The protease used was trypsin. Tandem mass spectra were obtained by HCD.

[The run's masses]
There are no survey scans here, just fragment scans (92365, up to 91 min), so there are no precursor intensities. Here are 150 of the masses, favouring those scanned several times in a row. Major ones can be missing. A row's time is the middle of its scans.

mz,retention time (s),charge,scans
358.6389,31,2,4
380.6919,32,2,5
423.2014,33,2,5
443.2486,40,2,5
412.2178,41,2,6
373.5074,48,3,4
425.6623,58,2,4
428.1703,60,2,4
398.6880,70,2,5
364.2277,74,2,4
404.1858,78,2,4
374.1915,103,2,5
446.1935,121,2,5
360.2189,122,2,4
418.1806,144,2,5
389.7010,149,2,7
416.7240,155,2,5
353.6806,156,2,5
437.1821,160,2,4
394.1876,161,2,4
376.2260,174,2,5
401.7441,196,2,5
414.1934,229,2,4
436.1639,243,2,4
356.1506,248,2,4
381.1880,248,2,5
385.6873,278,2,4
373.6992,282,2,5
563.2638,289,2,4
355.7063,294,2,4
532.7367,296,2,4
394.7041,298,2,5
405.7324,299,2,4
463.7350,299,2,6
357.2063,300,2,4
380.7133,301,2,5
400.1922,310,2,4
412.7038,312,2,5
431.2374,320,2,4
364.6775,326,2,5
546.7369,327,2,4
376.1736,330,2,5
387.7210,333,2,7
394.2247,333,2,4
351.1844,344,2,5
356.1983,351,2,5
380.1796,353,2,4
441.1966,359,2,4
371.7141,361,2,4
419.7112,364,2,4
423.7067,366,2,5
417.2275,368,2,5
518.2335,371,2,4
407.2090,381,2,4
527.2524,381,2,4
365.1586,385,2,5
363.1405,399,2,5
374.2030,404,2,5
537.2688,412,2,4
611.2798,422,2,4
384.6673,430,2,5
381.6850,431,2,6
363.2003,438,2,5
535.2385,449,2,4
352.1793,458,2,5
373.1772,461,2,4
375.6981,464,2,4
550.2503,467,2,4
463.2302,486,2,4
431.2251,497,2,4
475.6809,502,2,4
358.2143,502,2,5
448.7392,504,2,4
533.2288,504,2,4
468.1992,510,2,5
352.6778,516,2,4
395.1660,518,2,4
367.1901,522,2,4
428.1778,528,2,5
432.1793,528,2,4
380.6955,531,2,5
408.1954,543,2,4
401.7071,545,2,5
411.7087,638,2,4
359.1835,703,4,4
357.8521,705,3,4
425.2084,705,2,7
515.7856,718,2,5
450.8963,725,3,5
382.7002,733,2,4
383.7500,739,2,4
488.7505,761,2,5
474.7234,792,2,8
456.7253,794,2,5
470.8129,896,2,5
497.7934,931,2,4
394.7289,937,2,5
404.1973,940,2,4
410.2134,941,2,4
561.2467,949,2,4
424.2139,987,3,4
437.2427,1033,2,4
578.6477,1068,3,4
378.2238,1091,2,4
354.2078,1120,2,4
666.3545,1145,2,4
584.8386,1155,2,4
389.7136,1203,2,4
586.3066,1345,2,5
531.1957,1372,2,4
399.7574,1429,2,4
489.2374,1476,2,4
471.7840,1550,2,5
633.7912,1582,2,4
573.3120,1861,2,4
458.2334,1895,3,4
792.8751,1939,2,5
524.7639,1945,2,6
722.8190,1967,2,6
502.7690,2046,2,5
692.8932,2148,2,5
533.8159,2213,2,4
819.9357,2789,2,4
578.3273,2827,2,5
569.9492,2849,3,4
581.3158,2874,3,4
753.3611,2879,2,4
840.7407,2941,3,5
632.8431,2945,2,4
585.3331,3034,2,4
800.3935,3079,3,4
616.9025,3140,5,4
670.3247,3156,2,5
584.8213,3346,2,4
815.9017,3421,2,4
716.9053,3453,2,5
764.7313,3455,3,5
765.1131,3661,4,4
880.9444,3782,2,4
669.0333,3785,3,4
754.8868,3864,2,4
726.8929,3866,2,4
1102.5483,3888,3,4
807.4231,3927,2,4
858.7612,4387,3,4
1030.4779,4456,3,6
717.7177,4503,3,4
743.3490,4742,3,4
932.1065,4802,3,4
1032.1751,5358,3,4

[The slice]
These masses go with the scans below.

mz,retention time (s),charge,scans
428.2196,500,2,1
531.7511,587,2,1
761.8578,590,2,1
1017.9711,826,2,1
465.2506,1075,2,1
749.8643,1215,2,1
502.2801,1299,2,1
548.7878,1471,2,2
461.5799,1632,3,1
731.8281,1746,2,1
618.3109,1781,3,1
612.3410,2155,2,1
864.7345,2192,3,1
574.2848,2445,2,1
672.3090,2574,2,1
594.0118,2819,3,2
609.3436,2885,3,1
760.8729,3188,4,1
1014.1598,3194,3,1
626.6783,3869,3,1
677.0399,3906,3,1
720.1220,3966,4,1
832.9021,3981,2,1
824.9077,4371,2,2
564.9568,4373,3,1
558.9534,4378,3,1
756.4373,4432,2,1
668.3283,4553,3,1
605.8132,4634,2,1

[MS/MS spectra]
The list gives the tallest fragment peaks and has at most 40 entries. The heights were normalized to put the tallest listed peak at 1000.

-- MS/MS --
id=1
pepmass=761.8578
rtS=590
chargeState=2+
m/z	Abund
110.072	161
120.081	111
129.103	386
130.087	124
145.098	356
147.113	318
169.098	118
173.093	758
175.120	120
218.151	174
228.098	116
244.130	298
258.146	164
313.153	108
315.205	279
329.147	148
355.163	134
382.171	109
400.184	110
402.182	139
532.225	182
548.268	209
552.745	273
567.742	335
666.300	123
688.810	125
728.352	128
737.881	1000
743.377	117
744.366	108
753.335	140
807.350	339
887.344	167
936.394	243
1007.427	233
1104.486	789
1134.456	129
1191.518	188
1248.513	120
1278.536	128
Shortlist:
- RDQEHHMEALEK 90%
Fragment annotation:
110.072  H immonium
129.103  y1-18
130.087  y1-17
147.113  y1
258.146  y2-18
402.182  b6(2+)
532.225  b8(2+)
567.742  b9(2+)
666.300  b5
688.810  b11(2+)
753.335  p-17(2+)

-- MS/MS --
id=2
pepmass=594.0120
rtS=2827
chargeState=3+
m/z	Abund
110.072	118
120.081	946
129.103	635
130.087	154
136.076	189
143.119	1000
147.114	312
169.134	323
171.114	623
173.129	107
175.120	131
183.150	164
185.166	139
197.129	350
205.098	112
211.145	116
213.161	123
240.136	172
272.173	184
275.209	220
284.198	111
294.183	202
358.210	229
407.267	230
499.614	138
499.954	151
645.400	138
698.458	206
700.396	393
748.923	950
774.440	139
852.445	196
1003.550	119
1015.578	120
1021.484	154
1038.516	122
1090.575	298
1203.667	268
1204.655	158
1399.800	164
Shortlist:
- GLLPPVISTQELQEKK 99%
Fragment annotation:
129.103  y1-18
130.087  y1-17
143.119  a2
147.114  y1
169.134  internal PV-28
171.114  b2
183.150  internal LP-28
185.166  internal VI-28
197.129  internal PV
211.145  internal LP
213.161  internal VI
275.209  y2
284.198  b3
294.183  internal PPV
407.267  internal LPPV
645.400  y5
700.396  y12(2+)
748.923  y13(2+)
774.440  y6
1003.550  y8
1090.575  y9
1203.667  y10
1399.800  y12

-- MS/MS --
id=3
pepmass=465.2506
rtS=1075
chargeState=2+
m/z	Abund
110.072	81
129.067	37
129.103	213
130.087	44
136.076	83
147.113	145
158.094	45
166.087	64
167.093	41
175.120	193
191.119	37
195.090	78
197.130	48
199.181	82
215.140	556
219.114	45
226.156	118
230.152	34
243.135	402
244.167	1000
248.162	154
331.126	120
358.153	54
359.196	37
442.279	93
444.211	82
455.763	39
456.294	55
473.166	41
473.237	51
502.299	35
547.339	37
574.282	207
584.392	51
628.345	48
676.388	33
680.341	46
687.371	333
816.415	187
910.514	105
Shortlist:
- IEITNDPK 99%
Fragment annotation:
129.103  y1-18
130.087  y1-17
147.113  y1
215.140  a2
226.156  y2-18
243.135  b2
244.167  y2
331.126  internal TND
359.196  y3
444.211  internal ITND
473.237  y4
574.282  y5
687.371  y6
816.415  y7

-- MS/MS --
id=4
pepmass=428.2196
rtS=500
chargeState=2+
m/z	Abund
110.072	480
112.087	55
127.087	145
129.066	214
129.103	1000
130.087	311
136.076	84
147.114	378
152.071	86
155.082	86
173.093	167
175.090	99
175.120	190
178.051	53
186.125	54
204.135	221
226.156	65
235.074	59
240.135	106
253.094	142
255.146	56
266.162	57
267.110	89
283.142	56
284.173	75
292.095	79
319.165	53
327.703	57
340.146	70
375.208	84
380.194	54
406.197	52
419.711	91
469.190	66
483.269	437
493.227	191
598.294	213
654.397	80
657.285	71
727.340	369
Shortlist:
- KEDGPGPR 90%
Fragment annotation:
112.087  R-17 immonium
175.120  y1
240.135  b2-18
255.146  y2-17
419.711  p-17(2+)
483.269  y5
598.294  y6
727.340  y7

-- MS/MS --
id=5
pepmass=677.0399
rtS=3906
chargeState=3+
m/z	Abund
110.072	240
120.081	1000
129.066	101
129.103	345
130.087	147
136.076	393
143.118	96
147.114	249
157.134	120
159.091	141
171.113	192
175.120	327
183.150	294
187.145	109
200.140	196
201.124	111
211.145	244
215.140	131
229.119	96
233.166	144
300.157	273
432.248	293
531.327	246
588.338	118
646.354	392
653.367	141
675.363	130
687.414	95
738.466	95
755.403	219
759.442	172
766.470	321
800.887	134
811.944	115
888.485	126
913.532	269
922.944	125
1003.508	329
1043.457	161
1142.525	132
Shortlist:
- VNRPSVIFIDEIDALATR 99%
Fragment annotation:
120.081  F immonium
175.120  y1
300.157  internal IDA
531.327  y5
646.354  y6
653.367  b6
738.466  a7
759.442  y7
766.470  b7
888.485  y8
913.532  b8
1003.508  y9

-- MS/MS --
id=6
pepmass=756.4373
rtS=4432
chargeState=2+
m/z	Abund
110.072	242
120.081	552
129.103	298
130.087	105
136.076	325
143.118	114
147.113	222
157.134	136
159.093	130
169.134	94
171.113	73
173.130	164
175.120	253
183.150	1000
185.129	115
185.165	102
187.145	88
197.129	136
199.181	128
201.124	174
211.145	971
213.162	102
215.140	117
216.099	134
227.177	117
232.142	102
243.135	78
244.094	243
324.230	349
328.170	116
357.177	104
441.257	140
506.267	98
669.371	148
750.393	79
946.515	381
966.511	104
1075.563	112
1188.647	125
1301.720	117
Shortlist:
- PIILEPVMLVEMK 90%
Fragment annotation:
129.103  y1-18
130.087  y1-17
147.113  y1
169.134  internal PV-28
183.150  a2
185.165  internal LV-28
197.129  internal PV
199.181  internal II-28
211.145  b2
213.162  internal LV
215.140  internal LE-28
227.177  internal II
243.135  internal LE
324.230  b3
328.170  internal PVM
441.257  internal PVML
506.267  y4
669.371  internal PVMLVE
750.393  y6
946.515  y8
1075.563  y9
1188.647  y10
1301.720  y11

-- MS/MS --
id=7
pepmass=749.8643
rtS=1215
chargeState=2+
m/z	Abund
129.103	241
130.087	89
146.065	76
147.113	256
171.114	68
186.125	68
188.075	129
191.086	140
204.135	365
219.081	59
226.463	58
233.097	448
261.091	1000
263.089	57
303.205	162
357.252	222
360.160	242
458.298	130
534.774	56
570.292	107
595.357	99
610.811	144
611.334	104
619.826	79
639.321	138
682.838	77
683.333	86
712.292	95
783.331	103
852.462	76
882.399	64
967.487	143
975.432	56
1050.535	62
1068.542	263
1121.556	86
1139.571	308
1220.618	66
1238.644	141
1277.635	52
Shortlist:
- MEVATDEQHTPIK 99%
Fragment annotation:
129.103  y1-18
130.087  y1-17
147.113  y1
171.114  internal VA
233.097  a2
261.091  b2
357.252  y3
360.160  b3
458.298  y4
534.774  y9(2+)
570.292  y10(2+)
595.357  y5
619.826  y11(2+)
852.462  y7
967.487  y8
1050.535  y9-18
1068.542  y9
1121.556  y10-18
1139.571  y10
1220.618  y11-18
1238.644  y11

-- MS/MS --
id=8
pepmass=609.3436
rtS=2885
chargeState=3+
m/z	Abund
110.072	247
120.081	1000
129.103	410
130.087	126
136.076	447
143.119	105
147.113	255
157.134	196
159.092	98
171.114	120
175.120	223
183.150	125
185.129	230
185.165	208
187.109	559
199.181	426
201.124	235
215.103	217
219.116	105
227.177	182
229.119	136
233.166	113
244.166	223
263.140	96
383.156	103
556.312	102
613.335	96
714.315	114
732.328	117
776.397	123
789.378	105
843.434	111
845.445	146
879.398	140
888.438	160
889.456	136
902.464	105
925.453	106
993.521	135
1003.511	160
Shortlist:
- LIFPSGGVLVTNGSLHSK 45%
Fragment annotation:
110.072  H immonium
120.081  F immonium
129.103  y1-18
130.087  y1-17
147.113  y1
199.181  a2
227.177  b2
843.434  y8

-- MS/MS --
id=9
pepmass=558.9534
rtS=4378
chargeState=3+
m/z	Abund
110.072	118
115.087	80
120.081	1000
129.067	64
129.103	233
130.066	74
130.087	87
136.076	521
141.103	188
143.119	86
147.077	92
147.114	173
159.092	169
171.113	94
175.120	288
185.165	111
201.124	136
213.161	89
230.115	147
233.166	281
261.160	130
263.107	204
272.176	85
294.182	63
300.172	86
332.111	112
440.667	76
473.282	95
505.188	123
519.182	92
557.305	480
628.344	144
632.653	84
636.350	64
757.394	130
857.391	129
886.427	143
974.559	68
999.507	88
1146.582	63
Shortlist:
- IWTQFLEEAT(-h2o)EGLR 60%
- IWTQFLEEATE(-h2o)GLR 30%
Fragment annotation, taking the likeliest candidate:
120.081  F immonium
143.119  internal GL-28
159.092  W immonium
171.113  internal GL
175.120  y1
230.115  internal TQ
233.166  internal FL-28
261.160  internal FL
272.176  a2
300.172  b2
557.305  y5
628.344  y6
757.394  y7
886.427  y8
999.507  y9
1146.582  y10

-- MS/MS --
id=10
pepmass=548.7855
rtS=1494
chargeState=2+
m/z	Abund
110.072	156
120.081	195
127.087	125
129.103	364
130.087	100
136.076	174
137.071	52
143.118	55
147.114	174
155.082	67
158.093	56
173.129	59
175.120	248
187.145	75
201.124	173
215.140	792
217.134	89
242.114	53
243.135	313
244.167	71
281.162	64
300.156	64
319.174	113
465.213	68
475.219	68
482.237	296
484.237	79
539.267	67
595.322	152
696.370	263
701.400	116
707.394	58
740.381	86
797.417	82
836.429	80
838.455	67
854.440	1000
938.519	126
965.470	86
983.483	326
Shortlist:
- LEGTTLYGSR 99%
Fragment annotation:
136.076  Y immonium
158.093  y1-17
175.120  y1
215.140  a2
243.135  b2
300.156  b3
319.174  y3
465.213  y4-17
482.237  y4
484.237  b5-18
595.322  y5
696.370  y6
797.417  y7
836.429  y8-18
854.440  y8
965.470  y9-18
983.483  y9

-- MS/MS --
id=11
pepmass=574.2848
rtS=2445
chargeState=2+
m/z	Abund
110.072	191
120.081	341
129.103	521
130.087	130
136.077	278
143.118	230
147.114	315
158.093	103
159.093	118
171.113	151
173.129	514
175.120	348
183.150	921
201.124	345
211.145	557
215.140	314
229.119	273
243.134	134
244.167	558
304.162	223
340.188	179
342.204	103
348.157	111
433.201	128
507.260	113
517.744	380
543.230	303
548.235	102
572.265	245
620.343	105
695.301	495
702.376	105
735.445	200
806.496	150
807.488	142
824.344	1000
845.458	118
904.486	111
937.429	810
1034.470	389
Shortlist:
- IPLEFDEER 99%
Fragment annotation:
120.081  F immonium
158.093  y1-17
175.120  y1
183.150  a2
211.145  b2
215.140  internal LE-28
243.134  internal LE
304.162  y2
340.188  internal PLE
348.157  y5(2+)
433.201  y3
517.744  y8(2+)
548.235  y4
695.301  y5
824.344  y6
937.429  y7

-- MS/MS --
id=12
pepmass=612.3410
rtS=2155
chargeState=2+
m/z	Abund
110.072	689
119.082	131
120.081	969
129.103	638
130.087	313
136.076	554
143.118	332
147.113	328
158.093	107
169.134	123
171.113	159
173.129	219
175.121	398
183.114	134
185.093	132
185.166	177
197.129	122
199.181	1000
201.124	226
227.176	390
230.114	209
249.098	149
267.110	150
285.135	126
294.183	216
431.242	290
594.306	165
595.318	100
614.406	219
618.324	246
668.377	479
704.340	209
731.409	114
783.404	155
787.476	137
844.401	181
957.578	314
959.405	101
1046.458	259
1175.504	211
Shortlist:
- EHGIELVLGTR 90%
Fragment annotation:
110.072  H immonium
158.093  y1-17
175.121  y1
249.098  b2-18
267.110  b2
787.476  y7
957.578  y9

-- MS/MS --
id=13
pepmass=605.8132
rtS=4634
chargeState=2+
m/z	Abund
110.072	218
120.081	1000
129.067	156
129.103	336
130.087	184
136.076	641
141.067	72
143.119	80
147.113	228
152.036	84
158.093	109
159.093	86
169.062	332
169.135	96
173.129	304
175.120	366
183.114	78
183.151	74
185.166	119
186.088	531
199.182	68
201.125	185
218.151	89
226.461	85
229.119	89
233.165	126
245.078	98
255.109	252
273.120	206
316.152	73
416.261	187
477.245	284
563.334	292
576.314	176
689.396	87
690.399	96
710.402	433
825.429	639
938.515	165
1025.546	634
Shortlist:
- GQSIDFFGALR 99%
Fragment annotation:
120.081  F immonium
129.067  internal GA
158.093  a2
169.062  b2-17
173.129  internal SI-28
175.120  y1
183.114  internal SI-18
186.088  b2
201.125  internal SI
229.119  internal ID
255.109  b3-18
273.120  b3
316.152  internal SID
416.261  y4
563.334  y5
710.402  y6
825.429  y7
938.515  y8
1025.546  y9

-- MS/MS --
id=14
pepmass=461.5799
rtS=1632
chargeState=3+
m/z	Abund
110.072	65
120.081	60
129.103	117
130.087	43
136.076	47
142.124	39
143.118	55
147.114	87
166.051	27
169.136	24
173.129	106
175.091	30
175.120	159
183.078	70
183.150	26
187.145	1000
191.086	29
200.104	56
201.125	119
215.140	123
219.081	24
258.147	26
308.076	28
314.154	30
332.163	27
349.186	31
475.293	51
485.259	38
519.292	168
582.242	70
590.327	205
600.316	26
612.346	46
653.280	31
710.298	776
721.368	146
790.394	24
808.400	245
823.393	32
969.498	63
Shortlist:
- AQTLDELHSLQK 90%
Fragment annotation:
110.072  H immonium
129.103  y1-18
130.087  y1-17
147.114  y1
183.078  b2-17
200.104  b2
258.147  y2-17
475.293  y4
485.259  y8(2+)
612.346  y5
969.498  y8

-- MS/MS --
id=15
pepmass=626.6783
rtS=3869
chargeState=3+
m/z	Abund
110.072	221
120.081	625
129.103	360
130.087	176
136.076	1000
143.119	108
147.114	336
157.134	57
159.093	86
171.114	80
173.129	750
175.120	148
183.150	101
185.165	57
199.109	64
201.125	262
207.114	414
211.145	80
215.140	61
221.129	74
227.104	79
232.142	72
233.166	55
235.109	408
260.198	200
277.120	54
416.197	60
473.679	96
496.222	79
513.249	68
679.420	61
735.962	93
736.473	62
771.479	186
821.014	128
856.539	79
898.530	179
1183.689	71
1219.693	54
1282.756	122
Shortlist:
- SLEESILAHPDEILALK 90%
Fragment annotation:
110.072  H immonium
129.103  y1-18
130.087  y1-17
147.114  y1
173.129  a2
201.125  b2
260.198  y2
898.530  y8

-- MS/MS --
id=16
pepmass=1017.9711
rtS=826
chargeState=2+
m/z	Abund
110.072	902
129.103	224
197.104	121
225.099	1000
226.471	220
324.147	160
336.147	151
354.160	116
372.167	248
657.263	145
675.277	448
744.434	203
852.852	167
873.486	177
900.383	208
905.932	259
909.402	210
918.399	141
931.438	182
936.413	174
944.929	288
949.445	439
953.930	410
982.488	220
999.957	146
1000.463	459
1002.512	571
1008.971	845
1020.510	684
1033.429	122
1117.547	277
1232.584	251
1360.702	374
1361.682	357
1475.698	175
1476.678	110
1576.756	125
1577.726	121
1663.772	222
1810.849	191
Shortlist:
- HSFSTDKDDEEREQLAK 99%
Fragment annotation:
110.072  H immonium
129.103  y1-18
197.104  a2
225.099  b2
354.160  b3-18
372.167  b3
657.263  b6-18
675.277  b6
744.434  y6
852.852  b14(2+)
873.486  y7
900.383  b8-18
905.932  y15(2+)
909.402  b15(2+)
918.399  b8
936.413  b16-17(2+)
944.929  b16(2+)
949.445  y16(2+)
1002.512  y8
1008.971  p-18(2+)
1033.429  b9
1117.547  y9
1232.584  y10
1475.698  y12
1576.756  y13
1663.772  y14
1810.849  y15

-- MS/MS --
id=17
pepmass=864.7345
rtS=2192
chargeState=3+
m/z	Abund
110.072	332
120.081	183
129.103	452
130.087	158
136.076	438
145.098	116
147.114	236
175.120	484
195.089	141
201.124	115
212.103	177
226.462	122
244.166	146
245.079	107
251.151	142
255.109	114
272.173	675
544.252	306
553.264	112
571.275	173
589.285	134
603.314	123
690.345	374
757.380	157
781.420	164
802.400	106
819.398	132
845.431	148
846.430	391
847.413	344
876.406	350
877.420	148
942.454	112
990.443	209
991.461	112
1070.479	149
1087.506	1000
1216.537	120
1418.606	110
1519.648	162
Shortlist:
- ATSETVVNASITSDEPNGESTTEPR 99%
Fragment annotation:
145.098  a2
175.120  y1
201.124  internal TV
212.103  internal PN
245.079  internal DE
272.173  y2
544.252  y10(2+)
571.275  b6-18
589.285  b6
603.314  y5
690.345  y6
802.400  b8
819.398  y7
876.406  y8
942.454  b10-18
990.443  y9
1070.479  y10-17
1087.506  y10
1216.537  y11
1418.606  y13
1519.648  y14

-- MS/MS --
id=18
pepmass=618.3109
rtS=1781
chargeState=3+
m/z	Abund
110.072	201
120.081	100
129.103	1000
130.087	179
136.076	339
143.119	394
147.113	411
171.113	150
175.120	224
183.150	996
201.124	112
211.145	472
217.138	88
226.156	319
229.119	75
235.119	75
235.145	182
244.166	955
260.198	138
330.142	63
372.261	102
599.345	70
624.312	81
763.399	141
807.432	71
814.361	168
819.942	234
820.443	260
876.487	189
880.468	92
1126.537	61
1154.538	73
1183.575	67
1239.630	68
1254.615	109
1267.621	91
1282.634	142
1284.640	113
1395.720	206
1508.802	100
Shortlist:
- AVSNQVADNYYRPDLK 90%
Fragment annotation:
129.103  y1-18
130.087  y1-17
136.076  Y immonium
143.119  a2
147.113  y1
171.113  b2
260.198  y2
330.142  internal SNQ
1183.575  y9
1254.615  y10

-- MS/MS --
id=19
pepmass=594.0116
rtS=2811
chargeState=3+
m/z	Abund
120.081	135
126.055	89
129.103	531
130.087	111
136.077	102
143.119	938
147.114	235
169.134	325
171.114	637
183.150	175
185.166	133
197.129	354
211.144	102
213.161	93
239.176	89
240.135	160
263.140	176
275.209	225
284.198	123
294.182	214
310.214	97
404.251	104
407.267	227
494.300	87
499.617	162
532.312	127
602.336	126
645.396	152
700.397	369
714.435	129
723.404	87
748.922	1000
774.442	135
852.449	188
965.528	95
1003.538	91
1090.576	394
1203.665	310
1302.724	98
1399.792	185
Same precursor as scan 2 and at about the same time. The peaks in common include scan 2's y5, y6, y8, y9, y10, y12, y12(2+) and y13(2+).
Shortlist:
- GLLPPVISTQELQEKK 99%
Fragment annotation:
129.103  y1-18
130.087  y1-17
143.119  a2
147.114  y1
169.134  internal PV-28
171.114  b2
183.150  internal LP-28
185.166  internal VI-28
197.129  internal PV
211.144  internal LP
213.161  internal VI
275.209  y2
284.198  b3
294.182  internal PPV
310.214  internal PVI
404.251  y3
407.267  internal LPPV
494.300  internal PPVIS
499.617  y13(3+)
532.312  y4
602.336  y10(2+)
645.396  y5
700.397  y12(2+)
748.922  y13(2+)
774.442  y6
1003.538  y8
1090.576  y9
1203.665  y10
1302.724  y11
1399.792  y12

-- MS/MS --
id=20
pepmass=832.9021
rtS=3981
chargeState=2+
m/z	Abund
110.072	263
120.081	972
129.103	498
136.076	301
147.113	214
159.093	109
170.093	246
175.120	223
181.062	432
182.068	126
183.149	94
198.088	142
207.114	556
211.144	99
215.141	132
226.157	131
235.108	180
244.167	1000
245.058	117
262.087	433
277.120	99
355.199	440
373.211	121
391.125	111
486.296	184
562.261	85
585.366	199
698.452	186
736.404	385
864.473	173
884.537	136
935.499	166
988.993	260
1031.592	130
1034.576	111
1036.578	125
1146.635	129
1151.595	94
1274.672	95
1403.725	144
Shortlist:
- NM(ox)EQDFWLVIEPK 99%
Fragment annotation:
120.081  F immonium
129.103  y1-18
147.113  y1
159.093  W immonium
198.088  b2-64
226.157  y2-18
244.167  y2
245.058  b2-17
262.087  b2
355.199  y3-18
373.211  y3
391.125  b3
486.296  y4
585.366  y5
698.452  y6
884.537  y7
1031.592  y8
1146.635  y9
1274.672  y10
1403.725  y11

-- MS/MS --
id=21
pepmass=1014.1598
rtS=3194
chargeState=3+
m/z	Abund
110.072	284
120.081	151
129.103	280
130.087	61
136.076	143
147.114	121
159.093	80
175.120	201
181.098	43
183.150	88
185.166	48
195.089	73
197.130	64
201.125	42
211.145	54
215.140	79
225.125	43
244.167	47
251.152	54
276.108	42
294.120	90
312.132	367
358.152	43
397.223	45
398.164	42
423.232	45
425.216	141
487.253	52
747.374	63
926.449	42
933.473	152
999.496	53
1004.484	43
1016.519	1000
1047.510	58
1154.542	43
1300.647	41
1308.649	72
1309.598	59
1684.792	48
Shortlist:
- SSHLPLTQYDHALDTNSLNPGDQIFEK 60%
Fragment annotation:
110.072  H immonium
120.081  F immonium
129.103  y1-18
130.087  y1-17
136.076  Y immonium
147.114  y1
294.120  b3-18
312.132  b3
397.223  a4
423.232  y3
425.216  b4
933.473  y8
1047.510  y9
1300.647  b24-18(2+)
1308.649  y23(2+)

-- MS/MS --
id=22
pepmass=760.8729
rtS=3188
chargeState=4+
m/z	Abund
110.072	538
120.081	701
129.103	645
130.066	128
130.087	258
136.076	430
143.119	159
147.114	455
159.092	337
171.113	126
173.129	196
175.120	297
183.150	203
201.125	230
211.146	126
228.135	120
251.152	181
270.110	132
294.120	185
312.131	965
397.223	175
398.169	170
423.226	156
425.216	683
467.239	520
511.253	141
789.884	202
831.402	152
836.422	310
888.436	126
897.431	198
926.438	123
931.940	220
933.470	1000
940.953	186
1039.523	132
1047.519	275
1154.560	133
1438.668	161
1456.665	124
Shortlist:
- SSHLPLTQYDHALDTNSLNPGDQIFEK 90%
Fragment annotation:
110.072  H immonium
120.081  F immonium
129.103  y1-18
130.066  y2-17(2+)
130.087  y1-17
136.076  Y immonium
147.114  y1
173.129  internal SL-28
183.150  internal LP-28
201.125  internal SL
211.146  internal LP
228.135  internal LN
251.152  internal HL
270.110  internal PGD
294.120  b3-18
312.131  b3
397.223  a4
398.169  internal PGDQ
423.226  y3
425.216  b4
467.239  y8(2+)
511.253  internal PGDQI
789.884  b14(2+)
831.402  b15-18(2+)
836.422  y7
897.431  b16(2+)
931.940  b17-18(2+)
933.470  y8
940.953  b17(2+)
1047.519  y9

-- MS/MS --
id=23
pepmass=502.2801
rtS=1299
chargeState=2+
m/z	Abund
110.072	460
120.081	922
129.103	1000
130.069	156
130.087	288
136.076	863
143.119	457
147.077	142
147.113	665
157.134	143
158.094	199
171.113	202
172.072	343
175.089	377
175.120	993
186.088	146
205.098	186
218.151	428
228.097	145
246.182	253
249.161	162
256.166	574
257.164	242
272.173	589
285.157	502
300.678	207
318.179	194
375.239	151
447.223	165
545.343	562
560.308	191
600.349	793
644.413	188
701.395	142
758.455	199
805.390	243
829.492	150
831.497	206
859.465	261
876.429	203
Shortlist:
- SSANVGLTVR 99%
Fragment annotation:
147.077  a2
158.094  y1-17
175.120  y1
228.097  b3-18
257.164  y2-17
285.157  internal ANV
375.239  y3
545.343  y5
644.413  y6
758.455  y7
829.492  y8

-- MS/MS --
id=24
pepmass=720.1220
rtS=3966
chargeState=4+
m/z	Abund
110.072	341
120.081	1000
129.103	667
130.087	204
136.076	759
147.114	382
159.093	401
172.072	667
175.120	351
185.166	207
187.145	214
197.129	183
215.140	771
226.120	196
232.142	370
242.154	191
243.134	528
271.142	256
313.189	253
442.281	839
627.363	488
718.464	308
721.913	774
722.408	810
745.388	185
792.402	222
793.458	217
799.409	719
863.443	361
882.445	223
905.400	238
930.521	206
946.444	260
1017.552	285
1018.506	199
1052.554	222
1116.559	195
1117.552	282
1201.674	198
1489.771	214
Shortlist:
- GNVINSVGWWFKPWFYQHAQTALK 60%
Fragment annotation:
110.072  H immonium
120.081  F immonium
129.103  y1-18
130.087  y1-17
136.076  Y immonium
147.114  y1
159.093  W immonium
172.072  b2
271.142  b3
745.388  y12(2+)
1489.771  y12

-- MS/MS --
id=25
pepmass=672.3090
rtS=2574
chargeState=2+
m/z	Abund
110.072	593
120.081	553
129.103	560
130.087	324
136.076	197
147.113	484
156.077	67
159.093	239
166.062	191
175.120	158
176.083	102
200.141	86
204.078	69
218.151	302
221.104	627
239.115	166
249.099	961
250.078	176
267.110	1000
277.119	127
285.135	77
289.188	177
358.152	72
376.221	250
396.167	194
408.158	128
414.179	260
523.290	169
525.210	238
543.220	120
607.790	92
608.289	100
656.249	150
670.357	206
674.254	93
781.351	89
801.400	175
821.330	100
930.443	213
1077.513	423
Shortlist:
- EHFEMFFSAAK 99%
Fragment annotation:
110.072  H immonium
120.081  F immonium
129.103  y1-18
130.087  y1-17
147.113  y1
200.141  y2-18
218.151  y2
239.115  a2
249.099  b2-18
267.110  b2
277.119  internal FE
285.135  internal HF
289.188  y3
376.221  y4
396.167  b3-18
408.158  internal FEM
414.179  b3
523.290  y5
525.210  b4-18
543.220  b4
607.790  y10(2+)
608.289  y10(2+) iso1
656.249  b5-18
670.357  y6
801.400  y7
821.330  b6
930.443  y8
1077.513  y9

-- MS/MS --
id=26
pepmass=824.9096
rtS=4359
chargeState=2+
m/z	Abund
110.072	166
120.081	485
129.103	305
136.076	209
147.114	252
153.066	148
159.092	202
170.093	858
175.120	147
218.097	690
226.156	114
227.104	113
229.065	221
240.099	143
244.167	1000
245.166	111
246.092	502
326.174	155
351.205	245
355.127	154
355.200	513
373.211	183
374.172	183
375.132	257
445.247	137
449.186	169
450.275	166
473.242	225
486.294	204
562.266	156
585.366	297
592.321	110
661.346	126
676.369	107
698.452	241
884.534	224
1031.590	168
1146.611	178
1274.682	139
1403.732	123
Relative to scan 20, this peptide measures about 15.99 Da lighter. The peaks in common include that scan's y4, y5, y6, y7, y8, y9, y10 and y11. Moved by the same mass: that scan's b3 to 375.132.
Shortlist:
- NMEQDFWLVIEPK 99%
Fragment annotation:
120.081  F immonium
129.103  y1-18
147.114  y1
159.092  W immonium
218.097  a2
226.156  y2-18
227.104  internal EP
229.065  b2-17
244.167  y2
246.092  b2
355.200  y3-18
373.211  y3
375.132  b3
449.186  internal DFW
486.294  y4
562.266  internal DFWL
585.366  y5
698.452  y6
884.534  y7
1031.590  y8
1146.611  y9
1274.682  y10
1403.732  y11

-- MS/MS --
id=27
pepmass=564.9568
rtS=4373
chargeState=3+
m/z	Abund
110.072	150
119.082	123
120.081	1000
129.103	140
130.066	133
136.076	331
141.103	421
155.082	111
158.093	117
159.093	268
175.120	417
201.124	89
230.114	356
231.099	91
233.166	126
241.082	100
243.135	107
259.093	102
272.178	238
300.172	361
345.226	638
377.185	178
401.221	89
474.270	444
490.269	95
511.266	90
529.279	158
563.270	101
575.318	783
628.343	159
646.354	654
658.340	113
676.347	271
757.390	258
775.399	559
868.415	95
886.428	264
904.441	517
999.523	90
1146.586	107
Shortlist:
- IWTQFLEEATEGLR 99%
Fragment annotation:
120.081  F immonium
158.093  y1-17
159.093  W immonium
175.120  y1
230.114  internal TQ
231.099  internal TE
241.082  internal EE-18
243.135  internal LE
259.093  internal EE
272.178  a2
300.172  b2
345.226  y3
377.185  internal TQF
401.221  b3
474.270  y4
490.269  internal TQFL
511.266  b4-18
529.279  b4
575.318  y5
628.343  y6-18
646.354  y6
658.340  b5-18
676.347  b5
757.390  y7-18
775.399  y7
886.428  y8-18
904.441  y8
999.523  y9-18
1146.586  y10-18

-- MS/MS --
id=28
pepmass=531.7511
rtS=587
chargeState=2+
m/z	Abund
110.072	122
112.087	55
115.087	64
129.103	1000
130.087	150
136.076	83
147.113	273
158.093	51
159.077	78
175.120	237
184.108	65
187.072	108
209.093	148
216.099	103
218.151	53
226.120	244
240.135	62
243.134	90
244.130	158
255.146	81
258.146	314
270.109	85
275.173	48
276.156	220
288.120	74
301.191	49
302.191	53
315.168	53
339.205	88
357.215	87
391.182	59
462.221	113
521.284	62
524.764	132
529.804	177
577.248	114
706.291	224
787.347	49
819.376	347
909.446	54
Shortlist:
- DKLEDADEK 99%
Fragment annotation:
129.103  y1-18
130.087  y1-17
147.113  y1
159.077  internal DA-28
187.072  internal DA
226.120  b2-18
243.134  internal LE
244.130  b2
258.146  y2-18
276.156  y2
339.205  b3-18
357.215  b3
391.182  y3
462.221  y4
577.248  y5
706.291  y6
787.347  b7
819.376  y7

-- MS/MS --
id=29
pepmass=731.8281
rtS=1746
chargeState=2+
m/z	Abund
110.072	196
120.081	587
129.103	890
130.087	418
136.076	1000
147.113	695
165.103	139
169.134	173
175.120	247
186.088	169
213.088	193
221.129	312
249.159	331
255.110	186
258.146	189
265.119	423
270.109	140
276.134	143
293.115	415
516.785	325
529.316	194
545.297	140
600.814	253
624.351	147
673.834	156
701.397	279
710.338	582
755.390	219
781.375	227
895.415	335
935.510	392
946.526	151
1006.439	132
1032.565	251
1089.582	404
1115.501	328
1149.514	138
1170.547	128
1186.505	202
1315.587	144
Shortlist:
- YEFQNAPSYSEK 90%
Fragment annotation:
120.081  F immonium
129.103  y1-18
130.087  y1-17
136.076  Y immonium
147.113  y1
186.088  internal NA
258.146  y2-18
265.119  a2
276.134  internal FQ
293.115  b2
710.338  y6
781.375  y7
895.415  y8
1170.547  y10

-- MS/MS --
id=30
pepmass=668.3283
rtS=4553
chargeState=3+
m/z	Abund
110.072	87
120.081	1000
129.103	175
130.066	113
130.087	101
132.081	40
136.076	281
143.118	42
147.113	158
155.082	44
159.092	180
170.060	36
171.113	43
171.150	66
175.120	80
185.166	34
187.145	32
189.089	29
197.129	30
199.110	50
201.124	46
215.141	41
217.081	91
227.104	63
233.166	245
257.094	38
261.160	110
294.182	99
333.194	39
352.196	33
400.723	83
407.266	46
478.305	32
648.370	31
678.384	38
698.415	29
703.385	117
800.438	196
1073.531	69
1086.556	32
Shortlist:
- GWDQGILGGDGFPPMLTGGK 60%
Fragment annotation:
120.081  F immonium
129.103  y1-18
130.087  y1-17
143.118  internal GI-28
147.113  y1
159.092  W immonium
171.113  internal GI
187.145  internal LT-28
197.129  internal LT-18
215.141  internal LT
261.160  y3
352.196  y7(2+)
400.723  y8(2+)
703.385  y7
800.438  y8

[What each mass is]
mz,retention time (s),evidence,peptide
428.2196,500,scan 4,KEDGPGPR
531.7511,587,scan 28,DKLEDADEK
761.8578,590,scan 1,RDQEHHMEALEK
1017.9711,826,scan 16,HSFSTDKDDEEREQLAK
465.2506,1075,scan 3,IEITNDPK
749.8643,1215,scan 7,MEVATDEQHTPIK
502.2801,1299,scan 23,SSANVGLTVR
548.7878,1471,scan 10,LEGTTLYGSR
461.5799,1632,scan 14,AQTLDELHSLQK
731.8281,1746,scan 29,YEFQNAPSYSEK
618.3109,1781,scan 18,AVSNQVADNYYRPDLK
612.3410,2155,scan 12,EHGIELVLGTR
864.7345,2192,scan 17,ATSETVVNASITSDEPNGESTTEPR
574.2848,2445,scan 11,IPLEFDEER
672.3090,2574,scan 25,EHFEMFFSAAK
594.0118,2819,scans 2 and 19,GLLPPVISTQELQEKK
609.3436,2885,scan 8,LIFPSGGVLVTNGSLHSK (only a guess)
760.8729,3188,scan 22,SSHLPLTQYDHALDTNSLNPGDQIFEK
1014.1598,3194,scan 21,SSHLPLTQYDHALDTNSLNPGDQIFEK (uncertain)
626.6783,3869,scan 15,SLEESILAHPDEILALK
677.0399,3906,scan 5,VNRPSVIFIDEIDALATR
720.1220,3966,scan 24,GNVINSVGWWFKPWFYQHAQTALK (uncertain)
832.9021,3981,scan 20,NM(ox)EQDFWLVIEPK
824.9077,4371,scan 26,NMEQDFWLVIEPK
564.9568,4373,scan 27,IWTQFLEEATEGLR
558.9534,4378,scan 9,IWTQFLEEAT(-h2o)EGLR (site uncertain)
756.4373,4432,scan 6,PIILEPVMLVEMK
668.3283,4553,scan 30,GWDQGILGGDGFPPMLTGGK (uncertain)
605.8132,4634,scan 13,GQSIDFFGALR